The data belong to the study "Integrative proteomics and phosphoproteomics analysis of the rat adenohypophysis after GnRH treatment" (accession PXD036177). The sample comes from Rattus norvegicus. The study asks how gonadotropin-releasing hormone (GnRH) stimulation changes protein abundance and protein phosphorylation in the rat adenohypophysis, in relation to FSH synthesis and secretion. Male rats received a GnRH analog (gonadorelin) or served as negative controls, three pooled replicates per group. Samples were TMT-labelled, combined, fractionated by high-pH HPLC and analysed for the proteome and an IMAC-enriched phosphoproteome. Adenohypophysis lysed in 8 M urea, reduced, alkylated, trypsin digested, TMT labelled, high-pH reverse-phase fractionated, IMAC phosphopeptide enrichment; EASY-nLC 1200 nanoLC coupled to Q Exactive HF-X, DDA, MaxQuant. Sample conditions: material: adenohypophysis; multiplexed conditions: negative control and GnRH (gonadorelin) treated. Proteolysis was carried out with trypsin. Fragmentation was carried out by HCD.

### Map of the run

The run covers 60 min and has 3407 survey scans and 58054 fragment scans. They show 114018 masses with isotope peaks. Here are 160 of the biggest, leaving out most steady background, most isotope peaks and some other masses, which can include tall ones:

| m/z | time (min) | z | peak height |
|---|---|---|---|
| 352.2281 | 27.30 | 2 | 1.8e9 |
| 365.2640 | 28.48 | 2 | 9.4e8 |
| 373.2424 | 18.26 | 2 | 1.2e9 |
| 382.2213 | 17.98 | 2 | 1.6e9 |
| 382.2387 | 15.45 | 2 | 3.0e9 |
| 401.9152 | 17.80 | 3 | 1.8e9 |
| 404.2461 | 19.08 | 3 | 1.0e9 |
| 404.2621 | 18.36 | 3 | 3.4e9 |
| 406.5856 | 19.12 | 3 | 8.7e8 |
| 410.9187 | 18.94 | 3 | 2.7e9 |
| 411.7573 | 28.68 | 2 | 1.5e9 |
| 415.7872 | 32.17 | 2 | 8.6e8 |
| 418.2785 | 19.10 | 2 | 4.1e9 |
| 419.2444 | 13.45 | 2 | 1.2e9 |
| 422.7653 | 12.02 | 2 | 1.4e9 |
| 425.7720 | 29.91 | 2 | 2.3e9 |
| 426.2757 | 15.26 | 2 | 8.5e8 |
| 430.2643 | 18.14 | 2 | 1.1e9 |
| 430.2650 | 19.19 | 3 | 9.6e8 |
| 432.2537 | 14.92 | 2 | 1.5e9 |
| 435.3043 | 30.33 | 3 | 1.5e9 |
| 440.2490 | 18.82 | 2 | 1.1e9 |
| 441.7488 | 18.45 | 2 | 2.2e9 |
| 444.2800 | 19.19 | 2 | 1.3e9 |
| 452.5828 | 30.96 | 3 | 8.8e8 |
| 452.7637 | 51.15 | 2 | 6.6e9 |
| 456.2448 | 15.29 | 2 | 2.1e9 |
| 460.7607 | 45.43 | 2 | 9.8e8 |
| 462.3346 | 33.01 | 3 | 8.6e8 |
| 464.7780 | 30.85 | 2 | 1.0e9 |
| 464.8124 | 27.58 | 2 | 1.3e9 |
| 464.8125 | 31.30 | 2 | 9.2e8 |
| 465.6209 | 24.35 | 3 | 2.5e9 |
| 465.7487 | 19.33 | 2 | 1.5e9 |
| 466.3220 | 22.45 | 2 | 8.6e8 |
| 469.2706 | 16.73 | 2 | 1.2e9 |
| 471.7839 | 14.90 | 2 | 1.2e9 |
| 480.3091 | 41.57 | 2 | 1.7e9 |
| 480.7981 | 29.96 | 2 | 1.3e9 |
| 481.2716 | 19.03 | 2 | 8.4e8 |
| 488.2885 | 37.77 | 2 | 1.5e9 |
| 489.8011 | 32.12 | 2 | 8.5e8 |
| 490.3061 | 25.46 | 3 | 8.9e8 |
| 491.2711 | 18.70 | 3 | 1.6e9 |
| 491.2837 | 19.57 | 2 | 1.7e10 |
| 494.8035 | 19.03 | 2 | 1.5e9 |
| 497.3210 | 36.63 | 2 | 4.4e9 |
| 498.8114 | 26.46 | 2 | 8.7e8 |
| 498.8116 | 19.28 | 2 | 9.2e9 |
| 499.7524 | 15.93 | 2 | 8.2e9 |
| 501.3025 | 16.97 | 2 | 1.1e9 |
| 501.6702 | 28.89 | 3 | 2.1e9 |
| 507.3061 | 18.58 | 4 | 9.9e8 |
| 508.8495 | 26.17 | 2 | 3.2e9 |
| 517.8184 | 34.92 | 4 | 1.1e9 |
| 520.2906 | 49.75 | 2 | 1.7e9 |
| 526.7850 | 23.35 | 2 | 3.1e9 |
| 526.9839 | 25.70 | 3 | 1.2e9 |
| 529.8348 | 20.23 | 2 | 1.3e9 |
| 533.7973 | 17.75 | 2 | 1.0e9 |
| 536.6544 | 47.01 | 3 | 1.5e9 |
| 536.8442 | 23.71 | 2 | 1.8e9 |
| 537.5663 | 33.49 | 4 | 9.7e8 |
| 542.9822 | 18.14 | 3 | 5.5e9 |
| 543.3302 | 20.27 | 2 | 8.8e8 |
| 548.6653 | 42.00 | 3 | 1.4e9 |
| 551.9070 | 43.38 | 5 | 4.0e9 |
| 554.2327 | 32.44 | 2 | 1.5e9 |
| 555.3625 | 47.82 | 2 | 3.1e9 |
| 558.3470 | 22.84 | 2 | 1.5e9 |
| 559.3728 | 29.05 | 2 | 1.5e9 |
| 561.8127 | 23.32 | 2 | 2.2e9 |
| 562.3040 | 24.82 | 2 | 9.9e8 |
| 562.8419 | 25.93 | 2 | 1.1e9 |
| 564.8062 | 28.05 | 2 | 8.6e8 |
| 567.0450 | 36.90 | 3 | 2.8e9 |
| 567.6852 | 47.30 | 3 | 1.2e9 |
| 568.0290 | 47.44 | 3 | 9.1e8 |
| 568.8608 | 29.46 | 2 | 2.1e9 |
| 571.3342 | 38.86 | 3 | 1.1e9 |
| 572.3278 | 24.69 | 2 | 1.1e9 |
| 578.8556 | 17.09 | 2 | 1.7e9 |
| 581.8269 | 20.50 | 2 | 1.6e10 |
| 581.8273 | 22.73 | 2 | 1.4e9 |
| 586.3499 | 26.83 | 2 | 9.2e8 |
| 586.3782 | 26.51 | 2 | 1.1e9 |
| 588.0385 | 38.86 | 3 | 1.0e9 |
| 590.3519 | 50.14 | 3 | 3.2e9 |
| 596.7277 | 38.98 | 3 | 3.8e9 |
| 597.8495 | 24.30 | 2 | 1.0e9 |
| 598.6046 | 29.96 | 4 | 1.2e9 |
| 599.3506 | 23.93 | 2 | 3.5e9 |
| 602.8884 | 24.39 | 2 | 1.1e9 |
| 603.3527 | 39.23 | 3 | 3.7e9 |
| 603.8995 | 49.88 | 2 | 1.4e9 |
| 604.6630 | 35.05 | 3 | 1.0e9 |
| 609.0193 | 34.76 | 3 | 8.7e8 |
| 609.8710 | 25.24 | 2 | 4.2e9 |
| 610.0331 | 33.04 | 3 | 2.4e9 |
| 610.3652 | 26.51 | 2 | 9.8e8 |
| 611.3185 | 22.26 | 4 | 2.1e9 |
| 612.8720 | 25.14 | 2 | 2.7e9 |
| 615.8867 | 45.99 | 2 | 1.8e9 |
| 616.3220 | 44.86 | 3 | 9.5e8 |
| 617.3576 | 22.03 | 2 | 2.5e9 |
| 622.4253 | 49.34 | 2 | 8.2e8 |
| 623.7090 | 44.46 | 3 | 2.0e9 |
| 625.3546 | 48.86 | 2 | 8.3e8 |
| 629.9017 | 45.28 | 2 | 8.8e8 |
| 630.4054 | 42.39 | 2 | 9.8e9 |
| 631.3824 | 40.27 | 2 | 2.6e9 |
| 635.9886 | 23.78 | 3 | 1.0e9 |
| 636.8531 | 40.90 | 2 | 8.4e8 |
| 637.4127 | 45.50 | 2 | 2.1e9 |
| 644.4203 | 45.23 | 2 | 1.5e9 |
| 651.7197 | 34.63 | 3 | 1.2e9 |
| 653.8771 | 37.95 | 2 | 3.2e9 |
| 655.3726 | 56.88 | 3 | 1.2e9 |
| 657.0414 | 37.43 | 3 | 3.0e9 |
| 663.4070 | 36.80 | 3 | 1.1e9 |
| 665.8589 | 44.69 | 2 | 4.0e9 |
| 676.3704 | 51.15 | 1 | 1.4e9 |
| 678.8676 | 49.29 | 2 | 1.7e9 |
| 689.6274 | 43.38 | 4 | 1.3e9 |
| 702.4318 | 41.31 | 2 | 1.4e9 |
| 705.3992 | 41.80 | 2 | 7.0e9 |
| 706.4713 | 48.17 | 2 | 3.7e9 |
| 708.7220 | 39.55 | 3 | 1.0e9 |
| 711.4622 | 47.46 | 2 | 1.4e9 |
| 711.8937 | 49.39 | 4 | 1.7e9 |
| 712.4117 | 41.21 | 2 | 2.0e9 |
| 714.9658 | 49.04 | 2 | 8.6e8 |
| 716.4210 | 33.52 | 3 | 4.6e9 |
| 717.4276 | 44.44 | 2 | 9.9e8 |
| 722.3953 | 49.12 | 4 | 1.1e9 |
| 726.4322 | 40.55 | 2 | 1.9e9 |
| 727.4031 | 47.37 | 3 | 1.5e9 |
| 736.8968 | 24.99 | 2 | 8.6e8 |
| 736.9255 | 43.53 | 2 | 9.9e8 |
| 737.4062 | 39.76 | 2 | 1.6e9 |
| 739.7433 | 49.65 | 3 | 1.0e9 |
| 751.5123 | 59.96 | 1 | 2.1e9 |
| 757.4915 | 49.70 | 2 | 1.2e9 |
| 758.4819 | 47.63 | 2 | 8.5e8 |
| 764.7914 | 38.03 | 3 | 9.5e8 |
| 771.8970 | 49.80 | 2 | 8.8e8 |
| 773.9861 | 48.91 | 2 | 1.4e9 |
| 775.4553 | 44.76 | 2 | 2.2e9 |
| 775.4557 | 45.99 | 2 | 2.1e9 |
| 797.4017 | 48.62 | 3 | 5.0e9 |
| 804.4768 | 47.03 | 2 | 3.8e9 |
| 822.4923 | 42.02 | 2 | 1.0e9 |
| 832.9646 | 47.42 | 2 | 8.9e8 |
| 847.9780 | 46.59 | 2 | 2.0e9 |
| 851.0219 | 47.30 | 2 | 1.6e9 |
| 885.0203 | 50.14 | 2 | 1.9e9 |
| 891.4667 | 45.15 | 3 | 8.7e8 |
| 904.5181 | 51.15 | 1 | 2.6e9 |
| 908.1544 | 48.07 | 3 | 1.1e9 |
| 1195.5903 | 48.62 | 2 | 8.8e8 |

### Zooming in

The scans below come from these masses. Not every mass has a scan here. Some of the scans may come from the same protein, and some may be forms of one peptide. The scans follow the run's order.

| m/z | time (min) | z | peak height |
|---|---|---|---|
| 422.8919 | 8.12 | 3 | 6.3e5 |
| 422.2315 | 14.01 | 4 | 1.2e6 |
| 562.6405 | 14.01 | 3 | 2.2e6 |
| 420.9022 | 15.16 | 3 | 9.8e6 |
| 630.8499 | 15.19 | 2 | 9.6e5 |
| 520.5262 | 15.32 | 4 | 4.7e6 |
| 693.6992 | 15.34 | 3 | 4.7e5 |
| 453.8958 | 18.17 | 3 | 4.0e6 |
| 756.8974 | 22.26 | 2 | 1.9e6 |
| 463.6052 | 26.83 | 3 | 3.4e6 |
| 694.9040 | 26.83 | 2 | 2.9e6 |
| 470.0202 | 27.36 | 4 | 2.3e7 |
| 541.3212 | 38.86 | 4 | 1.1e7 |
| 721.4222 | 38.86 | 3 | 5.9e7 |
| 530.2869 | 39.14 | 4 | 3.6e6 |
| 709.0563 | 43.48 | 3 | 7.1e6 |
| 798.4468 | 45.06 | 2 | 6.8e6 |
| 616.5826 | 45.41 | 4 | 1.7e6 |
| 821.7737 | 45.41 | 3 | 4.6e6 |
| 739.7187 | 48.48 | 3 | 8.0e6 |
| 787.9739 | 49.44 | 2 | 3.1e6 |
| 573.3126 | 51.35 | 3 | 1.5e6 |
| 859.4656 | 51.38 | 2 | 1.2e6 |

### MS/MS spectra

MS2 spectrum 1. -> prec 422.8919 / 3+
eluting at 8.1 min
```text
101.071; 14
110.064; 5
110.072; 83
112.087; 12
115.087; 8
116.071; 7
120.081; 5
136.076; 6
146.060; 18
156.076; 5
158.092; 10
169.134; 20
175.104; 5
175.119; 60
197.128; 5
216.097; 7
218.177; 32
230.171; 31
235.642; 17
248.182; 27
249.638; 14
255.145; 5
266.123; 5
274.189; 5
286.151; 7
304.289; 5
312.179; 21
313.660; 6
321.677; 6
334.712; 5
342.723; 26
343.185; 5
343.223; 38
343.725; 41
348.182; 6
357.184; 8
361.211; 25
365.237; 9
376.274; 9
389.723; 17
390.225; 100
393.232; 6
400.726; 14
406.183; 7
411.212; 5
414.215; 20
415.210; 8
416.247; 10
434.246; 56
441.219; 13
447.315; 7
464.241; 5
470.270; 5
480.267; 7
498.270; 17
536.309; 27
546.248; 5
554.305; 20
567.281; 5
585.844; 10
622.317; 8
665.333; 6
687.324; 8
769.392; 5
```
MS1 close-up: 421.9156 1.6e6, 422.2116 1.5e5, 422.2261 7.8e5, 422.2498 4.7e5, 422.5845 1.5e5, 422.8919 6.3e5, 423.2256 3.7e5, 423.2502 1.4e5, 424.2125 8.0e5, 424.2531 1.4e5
Leading candidate: [TMT6plex]-MHSQLEHR (confidence 99%)
Source protein: Eukaryotic translation initiation factor 4E nuclear import factor 1 (Eif4enif1, A0A8I6A9M0)
Peaks accounted for: 101.071 = imm(Q) | 110.072 = imm(H) | 112.087 = imm(R-NH3) | 158.092 = y1-NH3 | 175.119 = y1 | 230.171 = tag ion | 249.638 = b2++ | 312.179 = y2 | 348.182 = b4-H2O++ | 357.184 = b4++ | 361.211 = b1 | 441.219 = y3 | 470.270 = a2 | 498.270 = b2 | 554.305 = y4 | 665.333 = y5-NH3 | 769.392 = y6

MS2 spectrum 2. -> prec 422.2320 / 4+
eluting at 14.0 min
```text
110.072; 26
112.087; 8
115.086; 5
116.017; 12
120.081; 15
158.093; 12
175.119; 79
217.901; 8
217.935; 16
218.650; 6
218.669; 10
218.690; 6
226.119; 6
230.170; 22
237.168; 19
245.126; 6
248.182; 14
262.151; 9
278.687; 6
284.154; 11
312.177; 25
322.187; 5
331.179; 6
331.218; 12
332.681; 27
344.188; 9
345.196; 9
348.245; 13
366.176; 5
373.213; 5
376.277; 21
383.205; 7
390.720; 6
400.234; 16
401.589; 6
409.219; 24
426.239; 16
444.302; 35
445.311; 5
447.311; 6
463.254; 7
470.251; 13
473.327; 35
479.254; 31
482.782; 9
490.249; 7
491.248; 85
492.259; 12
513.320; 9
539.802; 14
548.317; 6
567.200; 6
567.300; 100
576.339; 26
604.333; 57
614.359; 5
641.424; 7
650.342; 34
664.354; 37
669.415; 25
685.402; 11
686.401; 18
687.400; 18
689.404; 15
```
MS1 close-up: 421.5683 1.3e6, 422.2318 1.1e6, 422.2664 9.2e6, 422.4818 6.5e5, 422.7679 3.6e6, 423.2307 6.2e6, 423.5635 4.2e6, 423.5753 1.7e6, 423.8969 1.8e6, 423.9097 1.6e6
Leading candidate: [TMT6plex]-RQHEALNQAFSR (confidence 85%)
Source protein: Pappalysin 2 (Pappa2, A0A0G2JU68)
Peaks accounted for: 110.072 = imm(H) | 112.087 = imm(R-NH3) | 120.081 = imm(F) | 158.093 = y1-NH3 | 175.119 = y1 | 230.170 = tag ion | 245.126 = y2-NH3 | 262.151 = y2 | 322.187 = b6+++ | 390.720 = b4++ | 409.219 = y3 | 426.239 = b5++ | 482.782 = b6++ | 539.802 = b7++

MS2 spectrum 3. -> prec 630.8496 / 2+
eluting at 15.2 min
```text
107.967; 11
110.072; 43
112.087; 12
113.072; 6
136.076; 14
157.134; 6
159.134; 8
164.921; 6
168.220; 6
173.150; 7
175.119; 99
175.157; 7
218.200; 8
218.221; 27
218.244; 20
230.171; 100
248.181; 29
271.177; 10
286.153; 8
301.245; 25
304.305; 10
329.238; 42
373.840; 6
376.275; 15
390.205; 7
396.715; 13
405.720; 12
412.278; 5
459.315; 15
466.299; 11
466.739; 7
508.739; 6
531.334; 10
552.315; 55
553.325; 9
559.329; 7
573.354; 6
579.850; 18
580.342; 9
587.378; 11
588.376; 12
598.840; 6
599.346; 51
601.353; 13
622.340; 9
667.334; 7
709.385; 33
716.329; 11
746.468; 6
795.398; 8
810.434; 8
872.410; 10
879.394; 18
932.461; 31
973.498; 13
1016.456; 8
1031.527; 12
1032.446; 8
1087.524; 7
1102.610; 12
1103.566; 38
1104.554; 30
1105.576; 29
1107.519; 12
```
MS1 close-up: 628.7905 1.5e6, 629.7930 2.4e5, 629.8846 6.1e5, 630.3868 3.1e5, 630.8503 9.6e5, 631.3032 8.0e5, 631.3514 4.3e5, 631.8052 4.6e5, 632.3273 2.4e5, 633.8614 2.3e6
Leading candidate: [TMT6plex]-VHQDTYIR (confidence 99%)
Source protein: Engulfment and cell motility 2 (Elmo2, A0A8I6G6K9)
Peaks accounted for: 110.072 = imm(H) | 112.087 = imm(R-NH3) | 136.076 = imm(Y) | 175.119 = y1 | 230.171 = tag ion | 271.177 = y2-NH3 | 301.245 = a1 | 329.238 = b1 | 396.715 = b5-H2O++ | 405.720 = b5++ | 466.299 = b2 | 466.739 = y7++ | 552.315 = y4 | 622.340 = precursor-NH3++ | 709.385 = b4 | 795.398 = y6 | 810.434 = b5 | 932.461 = y7 | 973.498 = b6

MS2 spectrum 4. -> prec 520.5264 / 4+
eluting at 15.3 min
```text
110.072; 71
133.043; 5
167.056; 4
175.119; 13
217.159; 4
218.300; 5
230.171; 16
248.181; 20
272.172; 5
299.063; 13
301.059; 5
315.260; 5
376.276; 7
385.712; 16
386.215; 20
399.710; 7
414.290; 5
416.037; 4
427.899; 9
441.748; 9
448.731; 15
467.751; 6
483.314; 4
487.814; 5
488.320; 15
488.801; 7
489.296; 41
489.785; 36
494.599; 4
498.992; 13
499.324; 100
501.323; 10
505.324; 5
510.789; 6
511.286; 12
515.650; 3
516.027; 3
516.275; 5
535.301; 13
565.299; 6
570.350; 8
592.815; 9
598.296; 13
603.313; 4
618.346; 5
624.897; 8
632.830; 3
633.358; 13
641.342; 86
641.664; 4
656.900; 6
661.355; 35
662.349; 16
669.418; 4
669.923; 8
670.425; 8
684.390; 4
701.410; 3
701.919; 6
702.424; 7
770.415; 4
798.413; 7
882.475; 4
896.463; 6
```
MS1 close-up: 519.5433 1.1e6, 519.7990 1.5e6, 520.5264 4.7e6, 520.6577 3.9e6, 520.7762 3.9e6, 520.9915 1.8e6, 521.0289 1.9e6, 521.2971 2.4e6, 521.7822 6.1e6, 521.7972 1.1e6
Leading candidate: [TMT6plex]-ALSC[Carbamidomethyl]HPDK[TMT6plex]NPDNPR (confidence 99%)
Source protein: DnaJ homolog subfamily C member 17 (Dnajc17, D3ZSC8)
Peaks accounted for: 110.072 = imm(H) | 133.043 = imm(C(cam)) | 175.119 = y1 | 230.171 = tag ion | 272.172 = y2 | 386.215 = y3 | 399.710 = b5++ | 414.290 = b2 | 427.899 = y9+++ | 483.314 = b3-H2O | 494.599 = b9+++ | 501.323 = b3 | 516.027 = precursor-H2O++++ | 516.275 = precursor-H2O++++ isotope | 535.301 = y7++ | 565.299 = b11+++ | 592.815 = y8++ | 598.296 = y5 | 603.313 = b12+++ | 632.830 = y9-NH3++ | 633.358 = a4 | 641.342 = y9++ | 661.355 = b4 | 684.390 = int. PDK[TMT6plex]N | 770.415 = a5 | 798.413 = b5 | 896.463 = int. PDK[TMT6plex]NPD

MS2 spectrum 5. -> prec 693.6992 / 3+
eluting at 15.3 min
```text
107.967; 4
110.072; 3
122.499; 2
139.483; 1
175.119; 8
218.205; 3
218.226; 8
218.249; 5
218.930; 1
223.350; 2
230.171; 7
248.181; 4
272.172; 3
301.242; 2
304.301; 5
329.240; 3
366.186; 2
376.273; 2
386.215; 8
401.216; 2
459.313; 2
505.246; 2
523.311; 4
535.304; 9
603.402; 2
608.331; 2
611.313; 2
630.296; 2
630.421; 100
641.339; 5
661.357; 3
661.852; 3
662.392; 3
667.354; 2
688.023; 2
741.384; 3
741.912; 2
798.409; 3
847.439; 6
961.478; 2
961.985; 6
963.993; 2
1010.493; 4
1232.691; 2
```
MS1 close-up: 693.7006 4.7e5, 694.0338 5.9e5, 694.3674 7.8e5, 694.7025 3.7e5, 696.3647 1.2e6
Same neutral mass as scan 4, in a different charge state and at about the same time. Shared peaks include scan 4's b4, b5, y1, y2, y3, y7++ and y9++.
Leading candidate: [TMT6plex]-ALSC[Carbamidomethyl]HPDK[TMT6plex]NPDNPR (confidence 90%)
Source protein: DnaJ homolog subfamily C member 17 (Dnajc17, D3ZSC8)
Peaks accounted for: 110.072 = imm(H) | 175.119 = y1 | 230.171 = tag ion | 272.172 = y2 | 386.215 = y3 | 535.304 = y7++ | 641.339 = y9++ | 661.357 = b4 | 688.023 = precursor-NH3+++ | 798.409 = b5 | 847.439 = b11++ | 1010.493 = b7

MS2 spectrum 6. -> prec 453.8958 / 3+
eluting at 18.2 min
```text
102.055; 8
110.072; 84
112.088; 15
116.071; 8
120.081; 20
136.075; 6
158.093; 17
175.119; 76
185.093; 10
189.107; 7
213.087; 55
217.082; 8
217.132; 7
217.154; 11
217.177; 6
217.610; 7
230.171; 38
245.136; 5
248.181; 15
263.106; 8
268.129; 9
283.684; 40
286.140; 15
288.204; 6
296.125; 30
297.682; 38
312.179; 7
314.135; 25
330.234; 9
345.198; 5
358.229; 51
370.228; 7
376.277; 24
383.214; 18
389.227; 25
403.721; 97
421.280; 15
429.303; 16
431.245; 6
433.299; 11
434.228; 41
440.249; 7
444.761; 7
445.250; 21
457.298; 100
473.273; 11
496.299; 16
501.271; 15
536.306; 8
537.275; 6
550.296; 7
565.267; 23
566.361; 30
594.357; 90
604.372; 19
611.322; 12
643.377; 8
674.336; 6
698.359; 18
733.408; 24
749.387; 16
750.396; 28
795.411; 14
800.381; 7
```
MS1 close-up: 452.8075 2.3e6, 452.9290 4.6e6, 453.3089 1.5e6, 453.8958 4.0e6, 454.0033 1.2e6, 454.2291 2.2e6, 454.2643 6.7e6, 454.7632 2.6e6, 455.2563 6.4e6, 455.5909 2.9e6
Leading candidate: [TMT6plex]-M[Oxidation]GMPSDLAHR (confidence 99%)
Source protein: Pyrroline-5-carboxylate reductase 3 (Pycr3, A0A8I5Y6S6)
Peaks accounted for: 110.072 = imm(H) | 112.088 = imm(R-NH3) | 158.093 = y1-NH3 | 175.119 = y1 | 230.171 = tag ion | 312.179 = y2 | 370.228 = b2-CH4SO | 383.214 = y3 | 434.228 = b2 | 496.299 = y4 | 501.271 = b3-CH4SO | 537.275 = a3 | 565.267 = b3 | 611.322 = y5 | 698.359 = y6 | 795.411 = y7 | 800.381 = b6-CH4SO

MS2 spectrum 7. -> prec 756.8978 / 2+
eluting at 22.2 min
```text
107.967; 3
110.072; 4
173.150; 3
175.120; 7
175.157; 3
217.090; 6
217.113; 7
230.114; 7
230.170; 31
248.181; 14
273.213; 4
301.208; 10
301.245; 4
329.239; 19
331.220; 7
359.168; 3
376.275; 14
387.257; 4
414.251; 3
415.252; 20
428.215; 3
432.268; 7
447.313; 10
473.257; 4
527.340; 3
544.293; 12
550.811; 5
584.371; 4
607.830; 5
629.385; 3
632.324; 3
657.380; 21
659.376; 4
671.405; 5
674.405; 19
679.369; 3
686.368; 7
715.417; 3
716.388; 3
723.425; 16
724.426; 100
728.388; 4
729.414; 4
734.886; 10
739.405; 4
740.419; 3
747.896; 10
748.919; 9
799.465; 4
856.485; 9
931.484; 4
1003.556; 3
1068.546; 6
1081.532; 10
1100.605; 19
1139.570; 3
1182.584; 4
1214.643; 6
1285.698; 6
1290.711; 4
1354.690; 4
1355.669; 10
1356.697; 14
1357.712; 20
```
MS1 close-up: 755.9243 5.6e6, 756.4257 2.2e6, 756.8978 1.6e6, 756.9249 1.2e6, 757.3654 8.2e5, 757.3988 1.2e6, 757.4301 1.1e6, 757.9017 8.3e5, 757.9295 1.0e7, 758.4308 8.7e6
Leading candidate: [TMT6plex]-TTPYSSTGLGGSR (confidence 90%)
Source protein: Phosphatase and actin regulator (Phactr2, A0A8I5ZSY0)
Peaks accounted for: 175.120 = y1 | 230.170 = tag ion | 331.220 = b1 | 359.168 = y4-NH3 | 432.268 = b2 | 747.896 = precursor-H2O++ | 1081.532 = y11 | 1182.584 = y12

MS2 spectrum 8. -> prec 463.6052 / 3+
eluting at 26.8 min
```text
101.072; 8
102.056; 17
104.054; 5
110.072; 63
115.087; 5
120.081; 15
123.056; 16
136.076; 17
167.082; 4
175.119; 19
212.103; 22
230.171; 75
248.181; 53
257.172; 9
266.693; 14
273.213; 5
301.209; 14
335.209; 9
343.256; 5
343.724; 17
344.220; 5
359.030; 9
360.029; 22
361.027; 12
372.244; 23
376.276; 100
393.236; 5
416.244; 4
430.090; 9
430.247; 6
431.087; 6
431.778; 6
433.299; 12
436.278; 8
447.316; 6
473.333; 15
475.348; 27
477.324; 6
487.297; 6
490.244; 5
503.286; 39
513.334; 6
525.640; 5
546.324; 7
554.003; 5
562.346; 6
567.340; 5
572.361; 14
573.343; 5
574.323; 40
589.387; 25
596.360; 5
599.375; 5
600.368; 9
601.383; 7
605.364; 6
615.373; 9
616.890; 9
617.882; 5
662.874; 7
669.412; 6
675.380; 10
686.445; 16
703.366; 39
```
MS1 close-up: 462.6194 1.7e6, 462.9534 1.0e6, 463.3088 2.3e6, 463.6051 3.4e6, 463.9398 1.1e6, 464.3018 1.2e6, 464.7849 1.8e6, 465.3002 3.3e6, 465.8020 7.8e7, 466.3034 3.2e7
Leading candidate: [TMT6plex]-AAMAEPNVK[TMT6plex] (confidence 99%)
Source protein: Squalene monooxygenase (Sqle, P52020)
Peaks accounted for: 102.056 = imm(E) | 104.054 = imm(M) | 230.171 = tag ion | 273.213 = a1 | 301.209 = b1 | 335.209 = y4-NH3++ | 343.724 = y4++ | 372.244 = b2 | 376.276 = y1 | 475.348 = y2 | 503.286 = b3 | 546.324 = a4 | 572.361 = y3-NH3 | 574.323 = b4 | 589.387 = y3 | 669.412 = y4-NH3 | 686.445 = y4 | 703.366 = b5

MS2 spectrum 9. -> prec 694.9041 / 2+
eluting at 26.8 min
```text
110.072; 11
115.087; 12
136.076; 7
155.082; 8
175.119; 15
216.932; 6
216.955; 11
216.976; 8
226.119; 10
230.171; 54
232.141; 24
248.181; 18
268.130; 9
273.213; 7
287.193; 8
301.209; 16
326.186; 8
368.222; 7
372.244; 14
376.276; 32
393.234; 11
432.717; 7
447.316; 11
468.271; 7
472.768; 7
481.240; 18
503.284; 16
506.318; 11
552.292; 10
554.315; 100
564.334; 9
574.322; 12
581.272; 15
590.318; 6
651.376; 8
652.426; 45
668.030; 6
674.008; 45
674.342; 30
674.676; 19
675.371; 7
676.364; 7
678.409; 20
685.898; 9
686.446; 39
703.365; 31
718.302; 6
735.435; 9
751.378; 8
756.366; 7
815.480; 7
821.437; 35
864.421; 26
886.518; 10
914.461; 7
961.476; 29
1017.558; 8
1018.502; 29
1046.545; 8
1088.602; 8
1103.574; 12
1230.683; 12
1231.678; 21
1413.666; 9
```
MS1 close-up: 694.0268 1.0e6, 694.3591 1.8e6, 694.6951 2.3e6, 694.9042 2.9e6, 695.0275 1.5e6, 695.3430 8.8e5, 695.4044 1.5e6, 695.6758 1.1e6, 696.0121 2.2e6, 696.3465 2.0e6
The same neutral mass as scan 8, in a different charge state and at about the same time. Shared peaks include that scan's b1, b2, b3, b4, b5, y1 and y4.
Leading candidate: [TMT6plex]-AAMAEPNVK[TMT6plex] (confidence 99%)
Source protein: Squalene monooxygenase (Sqle, P52020)
Peaks accounted for: 230.171 = tag ion | 273.213 = a1 | 301.209 = b1 | 372.244 = b2 | 376.276 = y1 | 503.284 = b3 | 574.322 = b4 | 675.371 = a5 | 685.898 = precursor-H2O++ | 686.446 = y4 | 703.365 = b5 | 815.480 = y5 | 886.518 = y6 | 914.461 = b7 | 1017.558 = y7 | 1088.602 = y8

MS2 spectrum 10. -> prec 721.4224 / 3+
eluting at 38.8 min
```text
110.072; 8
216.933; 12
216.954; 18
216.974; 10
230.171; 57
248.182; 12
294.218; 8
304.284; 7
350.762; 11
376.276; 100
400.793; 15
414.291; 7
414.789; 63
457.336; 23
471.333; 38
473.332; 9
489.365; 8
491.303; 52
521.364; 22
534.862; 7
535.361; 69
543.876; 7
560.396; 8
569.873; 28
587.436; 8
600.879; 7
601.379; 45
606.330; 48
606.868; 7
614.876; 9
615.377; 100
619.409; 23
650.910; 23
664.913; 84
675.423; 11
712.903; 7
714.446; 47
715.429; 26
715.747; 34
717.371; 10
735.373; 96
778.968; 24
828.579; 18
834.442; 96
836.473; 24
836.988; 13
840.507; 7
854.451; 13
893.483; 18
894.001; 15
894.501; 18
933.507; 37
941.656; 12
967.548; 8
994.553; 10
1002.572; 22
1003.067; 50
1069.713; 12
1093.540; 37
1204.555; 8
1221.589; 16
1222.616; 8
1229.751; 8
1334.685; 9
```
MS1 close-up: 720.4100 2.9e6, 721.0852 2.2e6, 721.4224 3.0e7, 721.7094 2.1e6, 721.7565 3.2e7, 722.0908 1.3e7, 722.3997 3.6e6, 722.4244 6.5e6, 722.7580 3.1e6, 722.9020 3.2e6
Leading candidate: [TMT6plex]-K[TMT6plex]LQIQC[Carbamidomethyl]VVEDDK[TMT6plex] (confidence 99%)
Source protein: Pyrroline-5-carboxylate reductase 3 (Pycr3, A0A8I5Y6S6) (or a close relative)
Peaks accounted for: 230.171 = tag ion | 294.218 = b1++ | 350.762 = b2++ | 376.276 = y1 | 414.789 = b3++ | 471.333 = b4++ | 491.303 = y2 | 535.361 = b5++ | 606.330 = y3 | 606.868 = b6-NH3++ | 615.377 = b6++ | 664.913 = b7++ | 714.446 = b8++ | 715.747 = precursor-NH3+++ | 735.373 = y4 | 778.968 = b9++ | 828.579 = b3 | 834.442 = y5 | 836.473 = b10++ | 894.001 = b11++ | 894.501 = b11++ isotope | 933.507 = y6 | 941.656 = b4 | 1069.713 = b5 | 1093.540 = y7 | 1221.589 = y8 | 1229.751 = b6 | 1334.685 = y9

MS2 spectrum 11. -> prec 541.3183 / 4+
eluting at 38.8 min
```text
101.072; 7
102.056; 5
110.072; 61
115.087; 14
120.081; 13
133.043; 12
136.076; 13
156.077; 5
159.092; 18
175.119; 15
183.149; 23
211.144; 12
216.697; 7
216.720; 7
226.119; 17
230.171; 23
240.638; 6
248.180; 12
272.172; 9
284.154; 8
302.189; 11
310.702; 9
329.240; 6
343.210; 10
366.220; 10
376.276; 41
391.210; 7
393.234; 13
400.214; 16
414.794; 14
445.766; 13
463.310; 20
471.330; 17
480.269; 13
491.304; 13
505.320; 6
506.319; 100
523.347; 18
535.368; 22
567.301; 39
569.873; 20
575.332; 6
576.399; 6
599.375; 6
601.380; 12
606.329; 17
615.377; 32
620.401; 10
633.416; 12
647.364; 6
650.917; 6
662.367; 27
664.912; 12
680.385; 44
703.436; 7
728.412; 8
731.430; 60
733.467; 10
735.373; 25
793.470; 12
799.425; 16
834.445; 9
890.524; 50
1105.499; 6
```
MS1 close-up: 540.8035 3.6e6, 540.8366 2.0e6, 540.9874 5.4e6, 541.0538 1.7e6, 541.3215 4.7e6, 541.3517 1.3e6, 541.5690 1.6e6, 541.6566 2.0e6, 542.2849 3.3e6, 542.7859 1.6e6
The same neutral mass as scan 10, at another charge and at about the same time. Recurring here: that scan's b5++, b6++, b7++, y1, y2, y3, y4 and y5.
Leading candidate: [TMT6plex]-K[TMT6plex]LQIQC[Carbamidomethyl]VVEDDK[TMT6plex] (confidence 99%)
Source protein: Pyrroline-5-carboxylate reductase 3 (Pycr3, A0A8I5Y6S6) (or a close relative)
Peaks accounted for: 101.072 = imm(Q) | 102.056 = imm(E) | 133.043 = imm(C(cam)) | 230.171 = tag ion | 376.276 = y1 | 414.794 = b3++ | 471.330 = b4++ | 491.304 = y2 | 535.368 = b5++ | 606.329 = y3 | 615.377 = b6++ | 664.912 = b7++ | 735.373 = y4 | 834.445 = y5

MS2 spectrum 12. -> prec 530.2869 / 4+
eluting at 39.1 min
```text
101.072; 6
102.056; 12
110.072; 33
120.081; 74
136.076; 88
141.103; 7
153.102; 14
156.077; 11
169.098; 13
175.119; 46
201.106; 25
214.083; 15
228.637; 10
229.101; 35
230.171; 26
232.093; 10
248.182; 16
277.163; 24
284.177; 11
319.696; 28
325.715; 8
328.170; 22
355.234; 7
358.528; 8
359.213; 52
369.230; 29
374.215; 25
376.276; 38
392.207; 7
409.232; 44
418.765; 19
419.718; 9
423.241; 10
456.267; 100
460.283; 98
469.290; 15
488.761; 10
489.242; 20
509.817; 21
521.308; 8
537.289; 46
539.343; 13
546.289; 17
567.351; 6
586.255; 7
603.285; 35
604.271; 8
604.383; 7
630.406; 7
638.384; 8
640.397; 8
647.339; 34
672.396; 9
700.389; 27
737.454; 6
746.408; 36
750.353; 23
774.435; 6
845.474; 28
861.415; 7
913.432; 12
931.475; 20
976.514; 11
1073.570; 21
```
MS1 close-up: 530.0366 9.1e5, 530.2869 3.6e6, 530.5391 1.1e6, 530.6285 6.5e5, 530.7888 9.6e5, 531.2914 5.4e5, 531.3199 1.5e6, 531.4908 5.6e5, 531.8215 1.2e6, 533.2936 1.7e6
Leading candidate: [TMT6plex]-EPPFSSGLPMVVTHPHR with an M+1 precursor (confidence 99%)
Source protein: Pappalysin 2 (Pappa2, A0A0G2JU68)
Peaks accounted for: 102.056 = imm(E) | 110.072 = imm(H) | 120.081 = imm(F) | 175.119 = y1 | 201.106 = int. PM-CO | 214.083 = int. SSG-H2O | 229.101 = int. PM | 230.171 = tag ion | 232.093 = int. SSG | 328.170 = int. PMV | 358.528 = y9+++ | 359.213 = b1 | 392.207 = y3-NH3 | 409.232 = y3 | 423.241 = y7++ | 456.267 = b2 | 488.761 = y8++ | 537.289 = y9++ | 546.289 = y4 | 647.339 = y5 | 672.396 = a4 | 700.389 = b4 | 746.408 = y6 | 845.474 = y7 | 931.475 = b7 | 976.514 = y8 | 1073.570 = y9

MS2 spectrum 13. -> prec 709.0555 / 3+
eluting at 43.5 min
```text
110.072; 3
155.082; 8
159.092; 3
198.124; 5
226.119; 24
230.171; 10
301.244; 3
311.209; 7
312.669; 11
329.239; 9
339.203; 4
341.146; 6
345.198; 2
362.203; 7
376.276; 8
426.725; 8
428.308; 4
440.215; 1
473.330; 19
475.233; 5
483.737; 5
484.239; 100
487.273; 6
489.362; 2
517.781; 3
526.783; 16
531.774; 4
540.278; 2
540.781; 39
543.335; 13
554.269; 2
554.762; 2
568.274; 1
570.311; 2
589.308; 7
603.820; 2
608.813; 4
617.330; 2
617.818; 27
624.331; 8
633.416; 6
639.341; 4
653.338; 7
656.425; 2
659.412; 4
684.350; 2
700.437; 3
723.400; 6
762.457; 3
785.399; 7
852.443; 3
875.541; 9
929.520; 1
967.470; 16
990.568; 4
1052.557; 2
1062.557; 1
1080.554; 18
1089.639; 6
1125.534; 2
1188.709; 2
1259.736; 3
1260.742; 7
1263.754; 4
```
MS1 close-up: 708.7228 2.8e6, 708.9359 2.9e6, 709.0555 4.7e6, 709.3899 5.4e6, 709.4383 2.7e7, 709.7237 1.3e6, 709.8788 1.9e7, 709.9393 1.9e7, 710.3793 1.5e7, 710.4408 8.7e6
Leading candidate: [TMT6plex]-DPQNTPQDVQLWPK[TMT6plex] with an M+1 precursor (confidence 85%)
Source protein: Pappalysin 2 (Pappa2, A0A0G2JU68)
Peaks accounted for: 159.092 = imm(W) | 230.171 = tag ion | 345.198 = b1 | 376.276 = y1 | 473.330 = y2 | 570.311 = b3 | 659.412 = y3 | 684.350 = b4 | 785.399 = b5 | 1125.534 = b8

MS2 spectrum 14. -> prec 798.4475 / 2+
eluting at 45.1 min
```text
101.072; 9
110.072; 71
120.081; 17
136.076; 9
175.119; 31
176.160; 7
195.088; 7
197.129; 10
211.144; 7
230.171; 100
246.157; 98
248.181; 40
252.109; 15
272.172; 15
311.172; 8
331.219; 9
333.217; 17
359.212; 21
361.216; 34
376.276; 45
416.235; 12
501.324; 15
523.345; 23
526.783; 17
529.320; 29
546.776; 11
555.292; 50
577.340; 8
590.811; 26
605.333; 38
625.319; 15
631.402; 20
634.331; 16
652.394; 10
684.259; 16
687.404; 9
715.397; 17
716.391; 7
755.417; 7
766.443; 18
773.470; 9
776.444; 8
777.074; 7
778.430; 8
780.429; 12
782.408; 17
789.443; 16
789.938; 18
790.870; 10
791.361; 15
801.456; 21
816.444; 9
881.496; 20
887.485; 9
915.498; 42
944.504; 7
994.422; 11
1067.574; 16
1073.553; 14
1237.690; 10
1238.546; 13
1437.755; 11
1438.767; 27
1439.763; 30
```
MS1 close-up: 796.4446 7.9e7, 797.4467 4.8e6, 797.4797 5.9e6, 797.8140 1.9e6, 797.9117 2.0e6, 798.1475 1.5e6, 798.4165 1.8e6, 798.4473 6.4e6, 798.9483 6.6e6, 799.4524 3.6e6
Leading candidate: [TMT6plex]-EGLWTQEFK[TMT6plex] (confidence 99%)
Source protein: Pappalysin 2 (Pappa2, A0A0G2JU68)
Peaks accounted for: 101.072 = imm(Q) | 120.081 = imm(F) | 230.171 = tag ion | 331.219 = a1 | 359.212 = b1 | 376.276 = y1 | 416.235 = b2 | 501.324 = a3 | 523.345 = y2 | 529.320 = b3 | 652.394 = y3 | 687.404 = a4 | 715.397 = b4 | 789.443 = precursor-H2O++ | 789.938 = precursor-NH3++ | 816.444 = b5 | 881.496 = y5 | 944.504 = b6 | 1067.574 = y6 | 1073.553 = b7 | 1237.690 = y8

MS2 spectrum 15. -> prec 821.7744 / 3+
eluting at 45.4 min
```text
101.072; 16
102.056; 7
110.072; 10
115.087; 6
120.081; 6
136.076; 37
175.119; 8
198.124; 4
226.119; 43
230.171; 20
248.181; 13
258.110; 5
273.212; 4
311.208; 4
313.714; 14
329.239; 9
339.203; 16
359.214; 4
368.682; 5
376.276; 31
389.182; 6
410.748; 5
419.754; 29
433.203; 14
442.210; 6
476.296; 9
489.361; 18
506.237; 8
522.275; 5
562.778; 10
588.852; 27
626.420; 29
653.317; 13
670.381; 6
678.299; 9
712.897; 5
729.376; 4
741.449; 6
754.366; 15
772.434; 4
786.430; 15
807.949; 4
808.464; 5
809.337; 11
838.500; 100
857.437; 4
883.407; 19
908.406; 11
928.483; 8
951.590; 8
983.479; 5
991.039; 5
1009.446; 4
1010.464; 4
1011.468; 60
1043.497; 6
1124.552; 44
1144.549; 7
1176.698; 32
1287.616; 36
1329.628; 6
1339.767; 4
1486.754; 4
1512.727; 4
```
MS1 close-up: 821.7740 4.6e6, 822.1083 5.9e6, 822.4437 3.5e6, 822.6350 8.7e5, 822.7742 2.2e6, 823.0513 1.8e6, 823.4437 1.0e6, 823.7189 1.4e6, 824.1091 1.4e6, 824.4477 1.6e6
Leading candidate: [TMT6plex]-EYMTEQIYPQIPDHLK[TMT6plex] (confidence 99%)
Source protein: Squalene monooxygenase (Sqle, P52020)
Peaks accounted for: 101.072 = imm(Q) | 102.056 = imm(E) | 110.072 = imm(H) | 136.076 = imm(Y) | 198.124 = int. PQ-CO | 226.119 = int. PQ | 230.171 = tag ion | 258.110 = int. EQ | 313.714 = y3++ | 339.203 = int. PQI | 359.214 = b1 | 376.276 = y1 | 389.182 = int. YPQ | 410.748 = y5-H2O++ | 419.754 = y5++ | 476.296 = y6++ | 489.361 = y2 | 522.275 = b2 | 588.852 = y8++ | 626.420 = y3 | 653.317 = b3 | 670.381 = y9++ | 741.449 = y4 | 754.366 = b4 | 838.500 = y5 | 883.407 = b5 | 951.590 = y6 | 983.479 = a6 | 1011.468 = b6 | 1124.552 = b7 | 1176.698 = y8 | 1287.616 = b8 | 1339.767 = y9 | 1512.727 = b10

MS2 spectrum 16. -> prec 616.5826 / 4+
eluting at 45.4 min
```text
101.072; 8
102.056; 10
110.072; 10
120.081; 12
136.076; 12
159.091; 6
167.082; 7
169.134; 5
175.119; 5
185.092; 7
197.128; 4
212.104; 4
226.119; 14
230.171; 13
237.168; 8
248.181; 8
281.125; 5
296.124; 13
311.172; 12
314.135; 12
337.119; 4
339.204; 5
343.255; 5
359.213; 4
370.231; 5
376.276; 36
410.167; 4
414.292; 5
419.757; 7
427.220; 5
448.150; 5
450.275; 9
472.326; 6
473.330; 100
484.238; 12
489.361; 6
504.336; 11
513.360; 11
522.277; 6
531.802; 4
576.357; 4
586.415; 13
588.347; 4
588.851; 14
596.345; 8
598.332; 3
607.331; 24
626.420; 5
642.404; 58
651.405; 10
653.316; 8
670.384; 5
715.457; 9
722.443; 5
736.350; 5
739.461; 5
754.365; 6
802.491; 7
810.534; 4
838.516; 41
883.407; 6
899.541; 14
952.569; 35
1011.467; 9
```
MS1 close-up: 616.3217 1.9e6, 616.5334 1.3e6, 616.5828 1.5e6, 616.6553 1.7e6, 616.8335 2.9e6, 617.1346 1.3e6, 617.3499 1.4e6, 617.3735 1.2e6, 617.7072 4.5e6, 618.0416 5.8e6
The same neutral mass as scan 15, at another charge and at about the same time. The peaks in common include that scan's b5, b6, y1, y2, y3, y5++, y8++ and y9++.
Leading candidate: [TMT6plex]-EYMTEQIYPQIPDHLK[TMT6plex] (confidence 99%)
Source protein: Squalene monooxygenase (Sqle, P52020)
Peaks accounted for: 101.072 = imm(Q) | 102.056 = imm(E) | 110.072 = imm(H) | 136.076 = imm(Y) | 230.171 = tag ion | 339.204 = int. PQI | 359.213 = b1 | 376.276 = y1 | 419.757 = y5++ | 489.361 = y2 | 522.277 = b2 | 588.851 = y8++ | 626.420 = y3 | 653.316 = b3 | 670.384 = y9++ | 736.350 = b4-H2O | 754.365 = b4 | 883.407 = b5 | 1011.467 = b6

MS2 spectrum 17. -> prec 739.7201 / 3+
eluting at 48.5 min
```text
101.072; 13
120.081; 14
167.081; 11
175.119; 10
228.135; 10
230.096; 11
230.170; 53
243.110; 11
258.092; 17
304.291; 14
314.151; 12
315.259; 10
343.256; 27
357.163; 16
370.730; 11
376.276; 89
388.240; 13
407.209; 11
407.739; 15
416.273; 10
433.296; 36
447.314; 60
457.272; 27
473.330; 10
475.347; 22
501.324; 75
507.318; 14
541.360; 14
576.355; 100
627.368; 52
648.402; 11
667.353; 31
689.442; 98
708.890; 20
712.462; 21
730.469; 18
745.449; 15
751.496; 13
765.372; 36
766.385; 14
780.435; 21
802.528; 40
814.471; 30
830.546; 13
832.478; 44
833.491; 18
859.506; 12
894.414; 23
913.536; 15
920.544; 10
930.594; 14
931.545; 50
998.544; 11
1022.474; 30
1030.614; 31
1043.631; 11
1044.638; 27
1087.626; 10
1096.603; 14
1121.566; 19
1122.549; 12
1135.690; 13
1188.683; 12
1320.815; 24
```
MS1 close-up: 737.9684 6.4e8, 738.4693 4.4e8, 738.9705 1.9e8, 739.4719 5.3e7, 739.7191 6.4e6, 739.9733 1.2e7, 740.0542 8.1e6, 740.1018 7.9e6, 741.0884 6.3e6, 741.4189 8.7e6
Leading candidate: [TMT6plex]-VSPNLPC[Carbamidomethyl]VVQEGAMVMTR (confidence 90%)
Source protein: Pyrroline-5-carboxylate reductase 3 (Pycr3, A0A8I5Y6S6)
Peaks accounted for: 101.072 = imm(Q) | 175.119 = y1 | 230.170 = tag ion | 407.209 = y3 | 416.273 = b2 | 627.368 = b4 | 765.372 = y7 | 894.414 = y8 | 1022.474 = y9 | 1096.603 = b8 | 1121.566 = y10

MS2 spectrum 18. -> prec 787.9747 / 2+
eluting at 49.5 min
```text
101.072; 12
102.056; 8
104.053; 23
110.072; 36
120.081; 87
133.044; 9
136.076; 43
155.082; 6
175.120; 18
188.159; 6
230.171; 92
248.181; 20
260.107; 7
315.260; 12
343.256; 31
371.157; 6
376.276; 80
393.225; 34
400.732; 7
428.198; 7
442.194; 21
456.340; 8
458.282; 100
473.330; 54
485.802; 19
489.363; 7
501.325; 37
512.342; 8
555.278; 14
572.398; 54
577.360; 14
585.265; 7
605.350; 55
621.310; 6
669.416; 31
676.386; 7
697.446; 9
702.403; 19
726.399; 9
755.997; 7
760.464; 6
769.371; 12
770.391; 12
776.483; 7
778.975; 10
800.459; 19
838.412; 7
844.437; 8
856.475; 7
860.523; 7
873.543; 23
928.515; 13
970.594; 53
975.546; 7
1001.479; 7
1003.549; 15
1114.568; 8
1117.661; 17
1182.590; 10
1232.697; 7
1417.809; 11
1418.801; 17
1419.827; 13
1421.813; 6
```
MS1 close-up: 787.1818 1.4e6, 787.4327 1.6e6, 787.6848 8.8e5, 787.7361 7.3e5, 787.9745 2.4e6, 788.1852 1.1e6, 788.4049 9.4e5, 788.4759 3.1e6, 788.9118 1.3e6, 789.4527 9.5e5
Leading candidate: [TMT6plex]-LDFPPGFPVK[TMT6plex] (confidence 99%)
Source protein: Ankyrin repeat domain 13a (Ankrd13a, A0A8I5ZL63)
Peaks accounted for: 120.081 = imm(F) | 155.082 = int. PG | 230.171 = tag ion | 315.260 = a1 | 343.256 = b1 | 376.276 = y1 | 458.282 = b2 | 485.802 = y7++ | 572.398 = y3 | 577.360 = a3 | 605.350 = b3 | 702.403 = b4 | 776.483 = y5 | 778.975 = precursor-H2O++ | 856.475 = b6 | 873.543 = y6 | 970.594 = y7 | 975.546 = a7 | 1003.549 = b7 | 1117.661 = y8 | 1232.697 = y9

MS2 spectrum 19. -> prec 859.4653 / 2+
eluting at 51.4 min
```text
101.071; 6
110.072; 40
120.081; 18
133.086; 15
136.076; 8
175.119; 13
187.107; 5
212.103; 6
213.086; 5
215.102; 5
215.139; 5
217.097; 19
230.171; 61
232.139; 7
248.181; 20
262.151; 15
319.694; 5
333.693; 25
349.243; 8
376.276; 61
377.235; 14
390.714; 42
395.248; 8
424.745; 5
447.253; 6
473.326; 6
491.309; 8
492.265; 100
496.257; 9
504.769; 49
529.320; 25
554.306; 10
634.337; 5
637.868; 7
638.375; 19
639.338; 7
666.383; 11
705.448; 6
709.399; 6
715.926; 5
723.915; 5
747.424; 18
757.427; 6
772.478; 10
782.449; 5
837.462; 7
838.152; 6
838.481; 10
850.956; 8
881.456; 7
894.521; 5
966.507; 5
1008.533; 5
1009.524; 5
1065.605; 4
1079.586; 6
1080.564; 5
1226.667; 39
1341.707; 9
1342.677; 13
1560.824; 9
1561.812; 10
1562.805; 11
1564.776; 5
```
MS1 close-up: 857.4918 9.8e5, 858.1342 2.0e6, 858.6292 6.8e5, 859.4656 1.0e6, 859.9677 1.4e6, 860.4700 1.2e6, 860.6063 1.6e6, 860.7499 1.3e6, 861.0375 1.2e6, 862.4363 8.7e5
Leading candidate: [TMT6plex]-FN[Deamidated]FLEQAFDK[TMT6plex] (confidence 99%)
Source protein: Potassium channel tetramerization domain containing 12 (Kctd12, A0A8I5Y7I2)
Peaks accounted for: 101.071 = imm(Q) | 120.081 = imm(F) | 230.171 = tag ion | 349.243 = a1 | 376.276 = y1 | 377.235 = b1 | 491.309 = y2 | 492.265 = b2 | 638.375 = y3 | 639.338 = b3 | 709.399 = y4 | 837.462 = y5 | 850.956 = precursor-NH3++ | 881.456 = b5 | 966.507 = y6 | 1009.524 = b6 | 1079.586 = y7 | 1080.564 = b7 | 1226.667 = y8 | 1341.707 = y9 | 1342.677 = b9

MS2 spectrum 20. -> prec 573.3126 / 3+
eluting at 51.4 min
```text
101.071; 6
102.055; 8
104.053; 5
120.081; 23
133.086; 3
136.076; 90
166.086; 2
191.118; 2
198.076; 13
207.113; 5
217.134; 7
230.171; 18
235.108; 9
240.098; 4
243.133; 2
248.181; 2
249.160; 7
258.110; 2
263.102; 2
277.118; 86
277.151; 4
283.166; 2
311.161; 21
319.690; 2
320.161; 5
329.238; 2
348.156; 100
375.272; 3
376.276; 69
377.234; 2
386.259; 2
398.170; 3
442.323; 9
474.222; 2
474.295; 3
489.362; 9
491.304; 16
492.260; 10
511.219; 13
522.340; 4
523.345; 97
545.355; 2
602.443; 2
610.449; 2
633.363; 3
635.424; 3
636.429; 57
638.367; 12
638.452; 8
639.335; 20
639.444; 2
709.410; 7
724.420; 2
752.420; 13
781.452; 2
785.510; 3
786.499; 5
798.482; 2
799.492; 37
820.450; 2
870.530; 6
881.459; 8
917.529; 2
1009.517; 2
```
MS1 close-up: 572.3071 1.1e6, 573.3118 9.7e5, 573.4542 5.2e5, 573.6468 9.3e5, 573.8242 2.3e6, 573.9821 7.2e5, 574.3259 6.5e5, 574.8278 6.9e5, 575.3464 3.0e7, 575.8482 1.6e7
The same neutral mass as scan 19, in a different charge state and at about the same time. Shared peaks include scan 19's b2, b3, b5, b6, y1, y2, y3 and y4.
Leading candidate: [TMT6plex]-FN[Deamidated]FLEQAFDK[TMT6plex] (confidence 99%)
Source protein: Potassium channel tetramerization domain containing 12 (Kctd12, A0A8I5Y7I2)
Peaks accounted for: 101.071 = imm(Q) | 102.055 = imm(E) | 120.081 = imm(F) | 230.171 = tag ion | 319.690 = y3++ | 376.276 = y1 | 377.234 = b1 | 491.304 = y2 | 492.260 = b2 | 638.367 = y3 | 639.335 = b3 | 709.410 = y4 | 724.420 = a4 | 752.420 = b4 | 820.450 = y5-NH3 | 881.459 = b5 | 1009.517 = b6

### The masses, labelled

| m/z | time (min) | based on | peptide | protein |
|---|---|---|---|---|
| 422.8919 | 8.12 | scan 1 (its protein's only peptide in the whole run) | [TMT6plex]-MHSQLEHR | Eif4enif1 (rests on one peptide) |
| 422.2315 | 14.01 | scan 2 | [TMT6plex]-RQHEALNQAFSR | Pappa2 |
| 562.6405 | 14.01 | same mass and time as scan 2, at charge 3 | [TMT6plex]-RQHEALNQAFSR | Pappa2 |
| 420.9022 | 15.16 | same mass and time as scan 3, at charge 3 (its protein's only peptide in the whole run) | [TMT6plex]-VHQDTYIR | Elmo2 (rests on one peptide) |
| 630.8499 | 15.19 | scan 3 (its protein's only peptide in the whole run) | [TMT6plex]-VHQDTYIR | Elmo2 (rests on one peptide) |
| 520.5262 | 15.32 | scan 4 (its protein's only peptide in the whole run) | [TMT6plex]-ALSC[Carbamidomethyl]HPDK[TMT6plex]NPDNPR | Dnajc17 (rests on one peptide) |
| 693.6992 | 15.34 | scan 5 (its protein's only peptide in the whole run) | [TMT6plex]-ALSC[Carbamidomethyl]HPDK[TMT6plex]NPDNPR | Dnajc17 (rests on one peptide) |
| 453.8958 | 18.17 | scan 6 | [TMT6plex]-M[Oxidation]GMPSDLAHR | Pycr3 |
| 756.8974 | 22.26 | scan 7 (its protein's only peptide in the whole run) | [TMT6plex]-TTPYSSTGLGGSR | Phactr2 (rests on one peptide) |
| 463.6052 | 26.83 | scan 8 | [TMT6plex]-AAMAEPNVK[TMT6plex] | Sqle |
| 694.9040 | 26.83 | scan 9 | [TMT6plex]-AAMAEPNVK[TMT6plex] | Sqle |
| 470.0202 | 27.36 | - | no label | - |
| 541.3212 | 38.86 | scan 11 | [TMT6plex]-K[TMT6plex]LQIQC[Carbamidomethyl]VVEDDK[TMT6plex] | Pycr3 (or a close relative) |
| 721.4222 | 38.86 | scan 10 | [TMT6plex]-K[TMT6plex]LQIQC[Carbamidomethyl]VVEDDK[TMT6plex] | Pycr3 (or a close relative) |
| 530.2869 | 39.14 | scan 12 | [TMT6plex]-EPPFSSGLPMVVTHPHR with an M+1 precursor | Pappa2 |
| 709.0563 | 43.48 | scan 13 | [TMT6plex]-DPQNTPQDVQLWPK[TMT6plex] with an M+1 precursor | Pappa2 |
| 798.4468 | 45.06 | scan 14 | [TMT6plex]-EGLWTQEFK[TMT6plex] | Pappa2 |
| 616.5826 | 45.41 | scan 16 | [TMT6plex]-EYMTEQIYPQIPDHLK[TMT6plex] | Sqle |
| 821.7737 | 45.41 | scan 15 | [TMT6plex]-EYMTEQIYPQIPDHLK[TMT6plex] | Sqle |
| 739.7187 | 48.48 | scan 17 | [TMT6plex]-VSPNLPC[Carbamidomethyl]VVQEGAMVMTR | Pycr3 |
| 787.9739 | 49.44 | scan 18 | [TMT6plex]-LDFPPGFPVK[TMT6plex] | Ankrd13a |
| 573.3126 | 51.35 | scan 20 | [TMT6plex]-FN[Deamidated]FLEQAFDK[TMT6plex] | Kctd12 |
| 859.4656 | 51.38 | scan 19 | [TMT6plex]-FN[Deamidated]FLEQAFDK[TMT6plex] | Kctd12 |

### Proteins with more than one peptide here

- Scans 2, 12, 13 and 14: 4 peptides of Pappalysin 2 (Pappa2, A0A0G2JU68). These scans cover residues 211-224, 549-560, 1058-1074 and 1633-1641 of its 1788 residues.
- Scans 6, 10, 11 and 17: 3 peptides of Pyrroline-5-carboxylate reductase 3 (Pycr3, A0A8I5Y6S6). These scans cover residues 123-140, 195-204 and 515-526 of its 554 residues. 1 of the peptides could also come from a close relative.
- Scans 8, 9, 15 and 16: 2 peptides of Squalene monooxygenase (Sqle, P52020). These scans cover residues 235-243 and 357-372 of its 573 residues.